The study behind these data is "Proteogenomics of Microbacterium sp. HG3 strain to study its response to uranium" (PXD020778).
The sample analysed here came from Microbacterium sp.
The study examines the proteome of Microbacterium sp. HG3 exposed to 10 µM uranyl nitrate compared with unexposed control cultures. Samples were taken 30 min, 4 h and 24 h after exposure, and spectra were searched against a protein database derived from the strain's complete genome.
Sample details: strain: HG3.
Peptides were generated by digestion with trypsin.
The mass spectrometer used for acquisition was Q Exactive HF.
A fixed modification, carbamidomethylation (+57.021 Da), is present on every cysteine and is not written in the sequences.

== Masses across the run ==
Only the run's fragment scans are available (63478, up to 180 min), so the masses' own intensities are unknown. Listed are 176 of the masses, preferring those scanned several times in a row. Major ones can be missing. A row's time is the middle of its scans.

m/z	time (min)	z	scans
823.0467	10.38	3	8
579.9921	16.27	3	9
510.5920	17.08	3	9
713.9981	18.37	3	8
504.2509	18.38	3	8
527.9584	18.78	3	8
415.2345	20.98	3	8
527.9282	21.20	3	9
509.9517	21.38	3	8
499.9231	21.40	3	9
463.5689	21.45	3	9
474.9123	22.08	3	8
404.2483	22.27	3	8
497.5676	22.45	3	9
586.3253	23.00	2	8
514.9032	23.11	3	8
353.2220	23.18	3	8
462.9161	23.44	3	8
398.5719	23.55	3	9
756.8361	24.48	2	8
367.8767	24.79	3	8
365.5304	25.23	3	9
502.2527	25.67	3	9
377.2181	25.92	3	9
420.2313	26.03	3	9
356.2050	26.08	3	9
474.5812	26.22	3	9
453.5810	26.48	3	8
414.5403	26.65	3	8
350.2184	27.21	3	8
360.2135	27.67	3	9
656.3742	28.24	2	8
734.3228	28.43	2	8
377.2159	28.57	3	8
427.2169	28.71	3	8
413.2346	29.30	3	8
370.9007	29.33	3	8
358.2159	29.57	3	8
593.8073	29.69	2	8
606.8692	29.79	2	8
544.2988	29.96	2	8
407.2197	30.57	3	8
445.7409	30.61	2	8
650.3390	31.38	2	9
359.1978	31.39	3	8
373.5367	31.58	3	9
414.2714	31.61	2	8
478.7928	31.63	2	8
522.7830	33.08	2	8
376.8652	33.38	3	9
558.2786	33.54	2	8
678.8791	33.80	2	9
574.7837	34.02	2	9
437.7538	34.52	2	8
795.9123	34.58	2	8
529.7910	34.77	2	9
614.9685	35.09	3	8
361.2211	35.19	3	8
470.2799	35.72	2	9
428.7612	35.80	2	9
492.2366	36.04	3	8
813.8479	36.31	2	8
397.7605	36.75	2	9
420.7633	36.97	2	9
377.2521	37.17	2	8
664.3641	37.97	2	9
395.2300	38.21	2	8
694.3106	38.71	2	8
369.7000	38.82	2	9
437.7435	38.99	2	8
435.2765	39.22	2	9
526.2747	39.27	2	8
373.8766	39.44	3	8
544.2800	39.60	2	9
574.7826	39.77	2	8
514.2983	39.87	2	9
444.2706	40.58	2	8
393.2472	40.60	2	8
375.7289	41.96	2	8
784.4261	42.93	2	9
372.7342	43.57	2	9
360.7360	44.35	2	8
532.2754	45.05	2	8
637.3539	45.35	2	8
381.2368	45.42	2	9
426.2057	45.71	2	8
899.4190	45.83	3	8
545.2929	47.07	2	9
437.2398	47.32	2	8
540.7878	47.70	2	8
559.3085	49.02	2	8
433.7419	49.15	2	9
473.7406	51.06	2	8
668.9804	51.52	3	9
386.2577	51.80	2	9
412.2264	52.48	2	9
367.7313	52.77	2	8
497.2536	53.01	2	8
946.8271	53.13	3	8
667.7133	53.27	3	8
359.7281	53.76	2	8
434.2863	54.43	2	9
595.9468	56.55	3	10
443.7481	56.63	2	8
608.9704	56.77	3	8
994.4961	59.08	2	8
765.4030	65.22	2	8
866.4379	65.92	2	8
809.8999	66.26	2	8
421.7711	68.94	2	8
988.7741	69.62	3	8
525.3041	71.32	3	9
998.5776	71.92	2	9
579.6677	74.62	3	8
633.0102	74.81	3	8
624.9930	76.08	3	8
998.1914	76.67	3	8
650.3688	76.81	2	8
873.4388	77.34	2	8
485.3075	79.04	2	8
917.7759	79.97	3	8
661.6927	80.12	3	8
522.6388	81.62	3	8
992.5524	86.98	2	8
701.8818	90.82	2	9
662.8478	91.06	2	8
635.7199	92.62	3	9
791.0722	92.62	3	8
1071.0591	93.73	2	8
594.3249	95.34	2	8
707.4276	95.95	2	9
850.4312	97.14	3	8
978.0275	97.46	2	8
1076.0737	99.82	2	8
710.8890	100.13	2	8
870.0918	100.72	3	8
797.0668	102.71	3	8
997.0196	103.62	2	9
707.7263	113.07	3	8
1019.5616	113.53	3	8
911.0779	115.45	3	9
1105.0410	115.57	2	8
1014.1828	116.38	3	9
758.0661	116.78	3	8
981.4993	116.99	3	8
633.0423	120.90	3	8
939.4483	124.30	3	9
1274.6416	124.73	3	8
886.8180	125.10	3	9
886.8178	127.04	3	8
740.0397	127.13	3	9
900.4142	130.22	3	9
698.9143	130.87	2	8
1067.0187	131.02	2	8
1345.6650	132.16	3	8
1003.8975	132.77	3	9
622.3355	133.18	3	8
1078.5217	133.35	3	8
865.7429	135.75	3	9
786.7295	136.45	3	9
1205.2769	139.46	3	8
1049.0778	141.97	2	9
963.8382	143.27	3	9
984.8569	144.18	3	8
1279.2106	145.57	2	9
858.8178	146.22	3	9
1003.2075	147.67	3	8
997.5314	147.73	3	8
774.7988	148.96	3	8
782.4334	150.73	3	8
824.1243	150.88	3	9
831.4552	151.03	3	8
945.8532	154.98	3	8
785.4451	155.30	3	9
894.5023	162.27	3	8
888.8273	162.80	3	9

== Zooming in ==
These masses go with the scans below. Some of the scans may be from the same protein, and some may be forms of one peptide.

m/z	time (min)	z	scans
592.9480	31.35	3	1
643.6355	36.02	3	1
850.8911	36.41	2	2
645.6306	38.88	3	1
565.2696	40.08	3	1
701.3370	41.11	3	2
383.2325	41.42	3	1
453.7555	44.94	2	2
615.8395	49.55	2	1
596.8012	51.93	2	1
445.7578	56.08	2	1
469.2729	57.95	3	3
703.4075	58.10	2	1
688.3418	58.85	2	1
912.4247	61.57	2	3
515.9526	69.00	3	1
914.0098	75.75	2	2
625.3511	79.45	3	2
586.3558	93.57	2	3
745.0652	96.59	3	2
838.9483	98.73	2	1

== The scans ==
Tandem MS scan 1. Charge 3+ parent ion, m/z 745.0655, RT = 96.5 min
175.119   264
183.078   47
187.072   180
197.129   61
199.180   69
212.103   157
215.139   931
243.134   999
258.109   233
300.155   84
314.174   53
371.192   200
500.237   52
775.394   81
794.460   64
Candidates, best first:
1. LEAGEIILAGSFTRPMWVSR (high, 90%)
From: Fumarylacetoacetate hydrolase family protein (NMQ05_05650, A0ACD4B9J6, Microbacterium maritypicum)
Marked peaks: [(243.134, "b2"), (215.139, "a2"), (175.119, "y1"), (258.109, "int(EAG)"), (371.192, "b4"), (187.072, "int(GE)"), (300.155, "int(GEI)"), (775.394, "y6"), (314.174, "b3"), (500.237, "b5")]

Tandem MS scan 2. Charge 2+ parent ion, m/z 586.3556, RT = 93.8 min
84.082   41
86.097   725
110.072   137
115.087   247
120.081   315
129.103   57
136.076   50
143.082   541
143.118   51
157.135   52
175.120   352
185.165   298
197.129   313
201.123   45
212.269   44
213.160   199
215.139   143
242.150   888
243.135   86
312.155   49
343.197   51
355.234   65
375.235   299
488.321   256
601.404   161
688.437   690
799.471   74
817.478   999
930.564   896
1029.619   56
Candidates, best first:
1. AAVLESLLSIR (very high, 99%)
Marked peaks: [(817.478, "y7"), (930.564, "y8"), (242.150, "b3"), (86.097, "L/I immonium"), (688.437, "y6"), (143.082, "b2"), (175.120, "y1"), (375.235, "y3"), (185.165, "int(VL-CO)"), (488.321, "y4"), (115.087, "a2"), (213.160, "int(VL)"), (601.404, "y5"), (215.139, "int(LE-CO)"), (243.135, "int(LE)"), (799.471, "y7-H2O"), (355.234, "b4"), (201.123, "int(SL)")]

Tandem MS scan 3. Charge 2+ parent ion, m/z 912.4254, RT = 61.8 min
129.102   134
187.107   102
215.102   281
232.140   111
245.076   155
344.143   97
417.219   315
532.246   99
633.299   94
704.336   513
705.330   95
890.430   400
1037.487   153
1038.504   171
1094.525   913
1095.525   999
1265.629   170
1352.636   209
Candidates, best first:
1. VDEESGLGFSVATDANGR (very high, 98%)
Marked peaks: [(1095.525, "y11 isotope"), (1094.525, "y11"), (704.336, "y7"), (890.430, "y9"), (417.219, "y4"), (215.102, "b2"), (245.076, "int(DE)"), (1037.487, "y10"), (232.140, "y2"), (187.107, "a2"), (532.246, "y5"), (344.143, "b3"), (633.299, "y6")]

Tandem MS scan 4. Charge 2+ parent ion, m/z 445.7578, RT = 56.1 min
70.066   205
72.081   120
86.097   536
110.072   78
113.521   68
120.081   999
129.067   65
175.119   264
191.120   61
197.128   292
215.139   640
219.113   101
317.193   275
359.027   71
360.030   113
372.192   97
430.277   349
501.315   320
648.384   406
Candidates, best first:
1. EIFALAAR (very high, 99%)
From: Response regulator transcription factor (NMQ05_03840, A0ACD4B8T5, Microbacterium maritypicum)
Marked peaks: [(120.081, "F immonium"), (215.139, "a2"), (86.097, "L/I immonium"), (648.384, "y6"), (430.277, "y4"), (501.315, "y5"), (317.193, "y3"), (175.119, "y1"), (219.113, "int(FA)"), (372.192, "b3-H2O"), (191.120, "int(FA-CO)")]

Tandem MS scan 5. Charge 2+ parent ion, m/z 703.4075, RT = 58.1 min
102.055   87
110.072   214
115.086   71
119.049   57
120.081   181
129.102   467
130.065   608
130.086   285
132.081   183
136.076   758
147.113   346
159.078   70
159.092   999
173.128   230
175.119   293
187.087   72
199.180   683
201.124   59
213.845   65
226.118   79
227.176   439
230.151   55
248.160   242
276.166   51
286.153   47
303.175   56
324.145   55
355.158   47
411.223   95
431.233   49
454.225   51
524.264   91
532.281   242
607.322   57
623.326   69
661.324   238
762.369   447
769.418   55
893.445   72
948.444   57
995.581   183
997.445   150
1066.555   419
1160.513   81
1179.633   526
Candidates, best first:
1. ILLGVDRLDYTK (high, 90%)
From: Trehalose-6-phosphate synthase (PWF71_09415, A0AAJ5SJM2, Microbacterium maritypicum)
Marked peaks: [(136.076, "Y immonium"), (199.180, "a2"), (1179.633, "y10"), (129.102, "y1-H2O"), (227.176, "b2"), (1066.555, "y9"), (147.113, "y1"), (130.086, "y1-NH3"), (248.160, "y2"), (995.581, "b9"), (411.223, "y3"), (893.445, "y7-NH3"), (230.151, "y2-H2O")]

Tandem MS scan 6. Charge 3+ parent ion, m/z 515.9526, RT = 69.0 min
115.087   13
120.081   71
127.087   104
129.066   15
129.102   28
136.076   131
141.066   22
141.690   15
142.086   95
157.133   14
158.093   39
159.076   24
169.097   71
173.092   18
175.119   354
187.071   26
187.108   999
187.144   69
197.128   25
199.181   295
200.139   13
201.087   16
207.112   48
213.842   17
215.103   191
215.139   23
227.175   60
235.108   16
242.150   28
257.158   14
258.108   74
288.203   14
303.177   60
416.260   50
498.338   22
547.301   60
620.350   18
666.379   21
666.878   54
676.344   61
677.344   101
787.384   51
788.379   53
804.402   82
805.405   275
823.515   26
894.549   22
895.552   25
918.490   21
Candidates, best first:
1. DVADAYASVRPLLR (high, 90%)
From: Carboxylic ester hydrolase (F6W70_01800, A0AAD3ZYP7, Microbacterium maritypicum)
Marked peaks: [(187.108, "a2"), (175.119, "y1"), (199.181, "int(LL-CO)"), (215.103, "b2"), (136.076, "Y immonium"), (258.108, "int(ADA)"), (227.175, "int(LL)"), (207.112, "int(AY-CO)"), (158.093, "y1-NH3"), (187.071, "int(AD)"), (823.515, "y7-NH3"), (895.552, "y8-NH3 isotope"), (159.076, "int(AS)"), (498.338, "y4"), (894.549, "y8-NH3"), (141.066, "int(AS-H2O)"), (666.379, "y12(2+)"), (235.108, "int(AY)"), (288.203, "y2")]

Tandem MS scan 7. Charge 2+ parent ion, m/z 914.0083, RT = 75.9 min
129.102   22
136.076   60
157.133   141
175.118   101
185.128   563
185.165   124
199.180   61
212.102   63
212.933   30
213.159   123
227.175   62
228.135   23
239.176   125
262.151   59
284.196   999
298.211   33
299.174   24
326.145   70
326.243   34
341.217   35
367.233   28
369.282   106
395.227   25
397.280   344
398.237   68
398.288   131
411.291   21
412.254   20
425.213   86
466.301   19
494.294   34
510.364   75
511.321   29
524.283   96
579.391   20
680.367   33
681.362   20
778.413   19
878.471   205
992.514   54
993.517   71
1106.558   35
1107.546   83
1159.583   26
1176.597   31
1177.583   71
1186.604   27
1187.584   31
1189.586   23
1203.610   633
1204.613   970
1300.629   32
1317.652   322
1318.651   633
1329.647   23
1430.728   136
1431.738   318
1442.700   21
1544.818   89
Candidates, best first:
1. ALVIINPNNPTGVVYSR (very high, 99%)
From: alanine transaminase (F6W70_06010, A0AAD3ZZD8, Microbacterium maritypicum)
Marked peaks: [(284.196, "b3"), (1203.610, "y11"), (185.128, "b2"), (397.280, "b4"), (1317.652, "y12"), (878.471, "y8"), (157.133, "a2"), (1430.728, "y13"), (185.165, "int(LV-CO)"), (213.159, "int(LV)"), (369.282, "a4"), (175.118, "y1"), (524.283, "y4"), (425.213, "y3"), (510.364, "b5"), (326.145, "int(NPN)"), (212.102, "int(NP)"), (227.175, "int(II)"), (199.180, "int(II-CO)"), (136.076, "Y immonium"), (262.151, "y2"), (992.514, "y9"), (341.217, "int(IIN)"), (1106.558, "y10"), (326.243, "int(LVI)"), (680.367, "y6"), (1300.629, "y12-NH3"), (228.135, "int(IN)")]

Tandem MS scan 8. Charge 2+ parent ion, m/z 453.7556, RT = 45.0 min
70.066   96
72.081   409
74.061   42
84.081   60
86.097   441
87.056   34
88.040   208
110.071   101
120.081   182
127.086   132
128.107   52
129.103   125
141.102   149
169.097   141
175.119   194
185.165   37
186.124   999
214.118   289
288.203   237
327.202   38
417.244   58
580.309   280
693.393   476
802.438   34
Candidates, best first:
1. NVLYEIR (very high, 99%)
From: alanine transaminase (F6W70_06010, A0AAD3ZZD8, Microbacterium maritypicum)
Marked peaks: [(186.124, "a2"), (693.393, "y5"), (86.097, "L/I immonium"), (72.081, "V immonium"), (214.118, "b2"), (580.309, "y4"), (288.203, "y2"), (175.119, "y1"), (417.244, "y3"), (327.202, "b3"), (87.056, "a1")]

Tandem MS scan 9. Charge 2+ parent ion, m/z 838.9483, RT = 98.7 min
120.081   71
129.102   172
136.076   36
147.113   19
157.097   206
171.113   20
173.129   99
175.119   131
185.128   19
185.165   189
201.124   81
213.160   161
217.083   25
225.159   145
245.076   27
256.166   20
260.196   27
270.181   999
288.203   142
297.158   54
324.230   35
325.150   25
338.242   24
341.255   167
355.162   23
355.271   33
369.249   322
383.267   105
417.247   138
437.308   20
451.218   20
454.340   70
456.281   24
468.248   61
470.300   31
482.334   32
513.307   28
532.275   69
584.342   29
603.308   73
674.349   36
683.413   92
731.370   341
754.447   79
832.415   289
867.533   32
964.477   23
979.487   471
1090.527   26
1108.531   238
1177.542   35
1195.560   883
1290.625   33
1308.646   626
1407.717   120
Candidates, best first:
1. GVLVLSEFTGAADELR (very high, 99%)
From: Trehalose-6-phosphate synthase (PWF71_09415, A0AAJ5SJM2, Microbacterium maritypicum)
Marked peaks: [(270.181, "b3"), (1195.560, "y11"), (1308.646, "y12"), (979.487, "y9"), (731.370, "y7"), (369.249, "b4"), (832.415, "y8"), (1108.531, "y10"), (157.097, "b2"), (185.165, "int(VL-CO)"), (129.102, "a2"), (341.255, "a4"), (213.160, "int(VL)"), (288.203, "y2"), (417.247, "y3"), (175.119, "y1"), (1407.717, "y13"), (173.129, "int(LS-CO)"), (201.124, "int(LS)"), (603.308, "y5"), (120.081, "F immonium"), (454.340, "a5"), (532.275, "y4"), (674.349, "y6"), (1177.542, "y11-H2O"), (1290.625, "y12-H2O"), (482.334, "b5"), (245.076, "int(DE)"), (1090.527, "y10-H2O"), (217.083, "int(SE)")]

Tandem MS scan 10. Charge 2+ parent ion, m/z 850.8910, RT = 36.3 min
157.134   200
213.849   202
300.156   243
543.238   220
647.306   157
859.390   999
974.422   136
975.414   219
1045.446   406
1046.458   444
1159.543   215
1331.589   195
Candidates, best first:
1. IADAGDIADPDGSAGEAR (high, 90%)
Marked peaks: [(859.390, "y9"), (1046.458, "y11 isotope"), (1045.446, "y11"), (300.156, "b3"), (543.238, "b6"), (157.134, "a2"), (647.306, "y7"), (974.422, "y10")]

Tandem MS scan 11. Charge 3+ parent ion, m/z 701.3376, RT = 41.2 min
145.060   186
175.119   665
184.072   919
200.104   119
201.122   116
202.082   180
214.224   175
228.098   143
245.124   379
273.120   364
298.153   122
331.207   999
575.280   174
Candidates, best first:
1. GSGAASLQGMAPVREDEDGVR (high, 90%)
Marked peaks: [(331.207, "y3"), (184.072, "b3-H2O"), (175.119, "y1"), (245.124, "a4"), (273.120, "b4"), (145.060, "b2"), (202.082, "b3"), (575.280, "y5"), (200.104, "int(GAA)"), (201.122, "int(SL)")]

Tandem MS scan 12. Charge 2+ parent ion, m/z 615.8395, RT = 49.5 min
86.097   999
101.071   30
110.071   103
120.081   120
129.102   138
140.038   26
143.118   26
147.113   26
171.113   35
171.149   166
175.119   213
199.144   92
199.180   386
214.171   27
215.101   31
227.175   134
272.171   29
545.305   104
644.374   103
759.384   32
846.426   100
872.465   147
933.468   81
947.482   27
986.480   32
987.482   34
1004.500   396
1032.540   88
Candidates, best first:
1. ILGTSDVALADR (very high, 99%)
Marked peaks: [(86.097, "L/I immonium"), (1004.500, "y10"), (199.180, "a2"), (175.119, "y1"), (227.175, "b2"), (545.305, "y5"), (644.374, "y6"), (846.426, "y8"), (171.113, "int(LG)"), (987.482, "y10-NH3"), (986.480, "y10-H2O"), (215.101, "int(DV)"), (947.482, "y9"), (143.118, "int(LG-CO)")]

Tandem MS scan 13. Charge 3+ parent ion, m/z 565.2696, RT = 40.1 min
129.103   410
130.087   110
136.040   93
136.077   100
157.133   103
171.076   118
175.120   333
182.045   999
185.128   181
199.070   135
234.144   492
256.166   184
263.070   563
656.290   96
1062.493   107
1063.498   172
Candidates, best first:
1. DM[+15.9949]LAALPTAHGYSDSK isolated at M+1 (high, 90%)
From: alanine transaminase (F6W70_06010, A0AAD3ZZD8, Microbacterium maritypicum)
Marked peaks: [(263.070, "b2"), (234.144, "y2"), (129.103, "y1-H2O"), (256.166, "int(LAA)"), (1063.498, "y10 isotope"), (199.070, "b2-CH4SO"), (130.087, "y1-NH3"), (1062.493, "y10"), (136.077, "Y immonium"), (656.290, "y6")]

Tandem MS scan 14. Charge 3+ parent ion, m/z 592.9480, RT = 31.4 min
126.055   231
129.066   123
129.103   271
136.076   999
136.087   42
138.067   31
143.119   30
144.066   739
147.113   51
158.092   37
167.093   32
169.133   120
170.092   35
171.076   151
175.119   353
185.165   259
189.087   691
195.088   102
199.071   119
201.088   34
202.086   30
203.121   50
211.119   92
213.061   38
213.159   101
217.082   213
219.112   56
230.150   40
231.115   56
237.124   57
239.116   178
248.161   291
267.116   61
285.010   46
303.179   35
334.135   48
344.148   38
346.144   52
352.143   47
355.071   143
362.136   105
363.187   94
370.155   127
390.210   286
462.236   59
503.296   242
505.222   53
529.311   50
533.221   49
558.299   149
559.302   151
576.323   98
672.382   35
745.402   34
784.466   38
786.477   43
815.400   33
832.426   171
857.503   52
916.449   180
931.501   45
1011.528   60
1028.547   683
Candidates, best first:
1. DTYMTHPVSNQLSQR (very high, 99%)
Marked peaks: [(136.076, "Y immonium"), (189.087, "a2"), (1028.547, "y9"), (175.119, "y1"), (390.210, "y3"), (503.296, "y4"), (217.082, "b2"), (239.116, "int(TH)"), (832.426, "y7"), (370.155, "int(MTH)"), (199.071, "b2-H2O"), (362.136, "b3-H2O"), (211.119, "int(TH-CO)"), (1011.528, "y9-NH3"), (533.221, "int(YMTH)"), (352.143, "int(MTH-H2O)"), (931.501, "y8"), (158.092, "y1-NH3"), (303.179, "y2"), (745.402, "y6"), (815.400, "y7-NH3")]

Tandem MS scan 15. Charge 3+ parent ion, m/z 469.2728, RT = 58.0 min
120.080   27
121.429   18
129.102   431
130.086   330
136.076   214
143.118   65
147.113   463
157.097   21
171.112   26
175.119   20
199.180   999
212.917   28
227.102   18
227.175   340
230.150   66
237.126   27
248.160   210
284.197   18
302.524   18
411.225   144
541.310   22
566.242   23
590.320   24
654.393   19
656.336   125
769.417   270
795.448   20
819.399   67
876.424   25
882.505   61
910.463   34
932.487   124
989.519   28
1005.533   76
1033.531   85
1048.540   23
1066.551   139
Same neutral mass as scan 5, in a different charge state and at about the same time. Recurring here: that scan's b2, y1, y2, y3 and y9.
Candidates, best first:
1. ILLGVDRLDYTK (very high, 99%)
From: Trehalose-6-phosphate synthase (PWF71_09415, A0AAJ5SJM2, Microbacterium maritypicum)
Marked peaks: [(199.180, "a2"), (147.113, "y1"), (129.102, "y1-H2O"), (227.175, "b2"), (130.086, "y1-NH3"), (136.076, "Y immonium"), (248.160, "y2"), (411.225, "y3"), (1066.551, "y9"), (230.150, "y2-H2O"), (143.118, "int(LG-CO)"), (910.463, "y7"), (171.112, "int(LG)"), (590.320, "y10(2+)"), (1048.540, "y9-H2O"), (157.097, "int(GV)"), (284.197, "int(LLG)")]

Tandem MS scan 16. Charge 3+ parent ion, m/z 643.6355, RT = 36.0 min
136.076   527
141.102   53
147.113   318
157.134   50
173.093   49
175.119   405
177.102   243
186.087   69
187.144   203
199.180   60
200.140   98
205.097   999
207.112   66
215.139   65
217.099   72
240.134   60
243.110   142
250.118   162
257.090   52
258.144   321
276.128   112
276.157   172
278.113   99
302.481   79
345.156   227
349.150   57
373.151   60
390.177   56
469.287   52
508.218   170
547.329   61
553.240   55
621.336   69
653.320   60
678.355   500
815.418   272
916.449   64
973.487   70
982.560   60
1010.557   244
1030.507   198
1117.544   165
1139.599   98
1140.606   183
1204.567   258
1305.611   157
Candidates, best first:
1. FGANYATSSGGTHGAEFVR (very high, 99%)
From: MerR family transcriptional regulator (NMQ05_02195, A0ACD4B6W0, Microbacterium maritypicum)
Marked peaks: [(205.097, "b2"), (136.076, "Y immonium"), (678.355, "y6"), (175.119, "y1"), (815.418, "y7"), (1204.567, "y12"), (177.102, "a2"), (1030.507, "y10"), (1117.544, "y11"), (250.118, "int(NY-CO)"), (1305.611, "y13"), (243.110, "int(GAN)"), (278.113, "int(NY)"), (973.487, "y9"), (621.336, "y5"), (186.087, "int(AN)"), (653.320, "y13(2+)"), (373.151, "b4-NH3"), (349.150, "int(ANY)"), (390.177, "b4"), (553.240, "b5"), (173.093, "int(AT)")]

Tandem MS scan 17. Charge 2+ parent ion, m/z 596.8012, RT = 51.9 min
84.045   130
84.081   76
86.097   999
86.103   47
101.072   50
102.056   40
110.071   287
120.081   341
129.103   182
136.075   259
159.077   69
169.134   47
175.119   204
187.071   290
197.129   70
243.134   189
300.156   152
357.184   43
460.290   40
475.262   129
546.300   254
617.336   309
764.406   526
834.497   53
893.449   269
Candidates, best first:
1. DALEFAATAQR (very high, 99%)
From: Carboxylic ester hydrolase (F6W70_01800, A0AAD3ZYP7, Microbacterium maritypicum)
Marked peaks: [(86.097, "L/I immonium"), (764.406, "y7"), (120.081, "F immonium"), (617.336, "y6"), (187.071, "b2"), (893.449, "y8"), (546.300, "y5"), (175.119, "y1"), (243.134, "int(LE)"), (300.156, "b3"), (84.045, "E-H2O immonium"), (475.262, "y4"), (159.077, "a2"), (101.072, "Q immonium"), (357.184, "y3-NH3"), (102.056, "E immonium")]

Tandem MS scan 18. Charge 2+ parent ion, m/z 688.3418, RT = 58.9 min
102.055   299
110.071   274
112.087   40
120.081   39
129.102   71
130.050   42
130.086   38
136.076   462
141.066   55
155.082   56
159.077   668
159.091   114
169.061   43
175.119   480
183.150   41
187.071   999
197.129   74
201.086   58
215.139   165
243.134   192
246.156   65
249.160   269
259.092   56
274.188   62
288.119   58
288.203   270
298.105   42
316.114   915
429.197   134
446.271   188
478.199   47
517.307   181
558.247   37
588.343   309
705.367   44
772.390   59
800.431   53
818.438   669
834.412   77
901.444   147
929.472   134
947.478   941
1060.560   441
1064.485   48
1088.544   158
Candidates, best first:
1. DAELEETAASIAR (very high, 99%)
Marked peaks: [(187.071, "b2"), (947.478, "y9"), (316.114, "b3"), (818.438, "y8"), (159.077, "a2"), (175.119, "y1"), (1060.560, "y10"), (588.343, "y6"), (102.055, "E immonium"), (243.134, "int(EL)"), (446.271, "y4"), (517.307, "y5"), (215.139, "int(EL-CO)"), (429.197, "b4"), (929.472, "y9-H2O"), (246.156, "y2"), (201.086, "int(AE)"), (288.119, "a3"), (259.092, "int(EE)"), (800.431, "y8-H2O"), (169.061, "b2-H2O"), (298.105, "b3-H2O"), (112.087, "R-NH3 immonium")]

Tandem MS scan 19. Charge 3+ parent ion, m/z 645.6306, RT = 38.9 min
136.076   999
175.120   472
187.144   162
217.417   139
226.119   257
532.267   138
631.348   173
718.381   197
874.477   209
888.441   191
Candidates, best first:
1. YNCDVYVM[+15.9949]GVSGVDGKR (high, 90%)
Marked peaks: [(136.076, "Y immonium"), (175.120, "y1"), (874.477, "y9"), (718.381, "y7"), (631.348, "y6")]

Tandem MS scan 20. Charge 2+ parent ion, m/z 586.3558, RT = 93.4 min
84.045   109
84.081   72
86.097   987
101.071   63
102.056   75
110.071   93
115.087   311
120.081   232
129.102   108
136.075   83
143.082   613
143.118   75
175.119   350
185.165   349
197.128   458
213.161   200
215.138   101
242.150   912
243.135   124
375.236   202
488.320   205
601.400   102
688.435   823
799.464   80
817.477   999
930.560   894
The same precursor as scan 2 and at about the same time. The peaks in common include scan 2's b3, y1, y3, y4, y5, y6, y7 and y8.
Candidates, best first:
1. AAVLESLLSIR (very high, 99%)
Marked peaks: [(817.477, "y7"), (86.097, "L/I immonium"), (242.150, "b3"), (930.560, "y8"), (688.435, "y6"), (143.082, "b2"), (175.119, "y1"), (185.165, "int(VL-CO)"), (115.087, "a2"), (488.320, "y4"), (375.236, "y3"), (213.161, "int(VL)"), (243.135, "int(LE)"), (84.045, "E-H2O immonium"), (601.400, "y5"), (215.138, "int(LE-CO)"), (799.464, "y7-H2O"), (102.056, "E immonium")]

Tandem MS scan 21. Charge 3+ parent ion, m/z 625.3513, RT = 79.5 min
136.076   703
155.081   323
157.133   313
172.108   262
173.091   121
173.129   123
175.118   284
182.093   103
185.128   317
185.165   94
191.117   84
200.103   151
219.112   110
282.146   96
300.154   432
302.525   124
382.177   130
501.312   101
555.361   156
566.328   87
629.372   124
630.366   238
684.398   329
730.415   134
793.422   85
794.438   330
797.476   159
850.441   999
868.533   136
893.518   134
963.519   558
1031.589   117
Candidates, best first:
1. QAVLTALDVLGYERPTK (high, 90%)
Marked peaks: [(850.441, "y7"), (136.076, "Y immonium"), (963.519, "y8"), (300.154, "int(ALD)"), (794.438, "b8-H2O"), (155.081, "int(TA-H2O)"), (185.128, "int(AL)"), (157.133, "int(AL-CO)"), (172.108, "a2"), (630.366, "y5"), (200.103, "b2"), (893.518, "b9-H2O"), (173.091, "int(TA)"), (182.093, "b2-H2O"), (501.312, "y4"), (282.146, "b3-NH3"), (566.328, "b6-H2O"), (793.422, "y6")]

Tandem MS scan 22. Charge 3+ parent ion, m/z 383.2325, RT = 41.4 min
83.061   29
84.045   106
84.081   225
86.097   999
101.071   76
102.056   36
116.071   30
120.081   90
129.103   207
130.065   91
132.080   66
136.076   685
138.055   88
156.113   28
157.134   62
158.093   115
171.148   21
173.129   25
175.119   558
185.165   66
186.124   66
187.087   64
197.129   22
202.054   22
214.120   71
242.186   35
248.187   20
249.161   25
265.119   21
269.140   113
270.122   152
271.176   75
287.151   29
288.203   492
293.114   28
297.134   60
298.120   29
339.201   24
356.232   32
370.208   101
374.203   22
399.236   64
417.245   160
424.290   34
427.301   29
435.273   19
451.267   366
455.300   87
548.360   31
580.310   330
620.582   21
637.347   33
Compared with scan 8, this peptide measures about 241.18 Da heavier. The peaks in common include that scan's y1, y2, y3 and y4. Moved by the same mass: scan 8's b2 to 455.300 (b4 here).
Candidates, best first:
1. LKNVLYEIR (very high, 98%)
From: alanine transaminase (F6W70_06010, A0AAD3ZZD8, Microbacterium maritypicum)
Marked peaks: [(86.097, "L/I immonium"), (136.076, "Y immonium"), (175.119, "y1"), (288.203, "y2"), (580.310, "y4"), (84.081, "K-NH3 immonium"), (417.245, "y3"), (158.093, "y1-NH3"), (84.045, "E-H2O immonium"), (455.300, "b4"), (271.176, "y2-NH3"), (214.120, "int(NV)"), (186.124, "int(NV-CO)"), (399.236, "y3-H2O"), (102.056, "E immonium"), (242.186, "b2"), (356.232, "b3"), (427.301, "a4"), (293.114, "int(YE)"), (339.201, "b3-NH3"), (265.119, "int(YE-CO)")]

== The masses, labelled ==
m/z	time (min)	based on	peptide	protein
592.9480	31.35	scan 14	DTYMTHPVSNQLSQR	-
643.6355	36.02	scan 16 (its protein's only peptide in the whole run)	FGANYATSSGGTHGAEFVR	MerR family transcriptional regulator (A0ACD4B6W0) (rests on one peptide)
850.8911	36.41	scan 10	IADAGDIADPDGSAGEAR	-
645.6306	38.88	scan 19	YNCDVYVM[+15.9949]GVSGVDGKR	-
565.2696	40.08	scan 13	DM[+15.9949]LAALPTAHGYSDSK isolated at M+1	alanine transaminase (A0AAD3ZZD8)
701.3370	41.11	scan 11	GSGAASLQGMAPVREDEDGVR	-
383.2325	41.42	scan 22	LKNVLYEIR	alanine transaminase (A0AAD3ZZD8)
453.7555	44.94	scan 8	NVLYEIR	alanine transaminase (A0AAD3ZZD8)
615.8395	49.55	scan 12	ILGTSDVALADR	-
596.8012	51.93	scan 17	DALEFAATAQR	Carboxylic ester hydrolase (A0AAD3ZYP7)
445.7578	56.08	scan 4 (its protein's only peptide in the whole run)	EIFALAAR	Response regulator transcription factor (A0ACD4B8T5) (rests on one peptide)
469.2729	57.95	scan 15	ILLGVDRLDYTK	Trehalose-6-phosphate synthase (A0AAJ5SJM2)
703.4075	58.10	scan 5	ILLGVDRLDYTK	Trehalose-6-phosphate synthase (A0AAJ5SJM2)
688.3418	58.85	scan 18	DAELEETAASIAR	-
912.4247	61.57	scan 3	VDEESGLGFSVATDANGR	-
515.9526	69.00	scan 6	DVADAYASVRPLLR	Carboxylic ester hydrolase (A0AAD3ZYP7)
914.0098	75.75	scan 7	ALVIINPNNPTGVVYSR	alanine transaminase (A0AAD3ZZD8)
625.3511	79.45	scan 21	QAVLTALDVLGYERPTK	-
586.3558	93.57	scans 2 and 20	AAVLESLLSIR	-
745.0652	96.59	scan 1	LEAGEIILAGSFTRPMWVSR	Fumarylacetoacetate hydrolase family protein (A0ACD4B9J6)
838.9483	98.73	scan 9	GVLVLSEFTGAADELR	Trehalose-6-phosphate synthase (A0AAJ5SJM2)

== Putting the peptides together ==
- Scans 5, 9 and 15: 2 peptides of Trehalose-6-phosphate synthase (PWF71_09415, A0AAJ5SJM2, Microbacterium maritypicum). These scans cover residues 271-282 and 394-409 of its 470 residues.
- Scans 6 and 17: 2 peptides of Carboxylic ester hydrolase (F6W70_01800, A0AAD3ZYP7, Microbacterium maritypicum). These scans cover residues 70-80 and 487-500 of its 503 residues.
- Scans 7, 8, 13 and 22: 4 peptides of alanine transaminase (F6W70_06010, A0AAD3ZZD8, Microbacterium maritypicum). These scans cover residues 13-21, 60-75 and 175-191 of its 408 residues.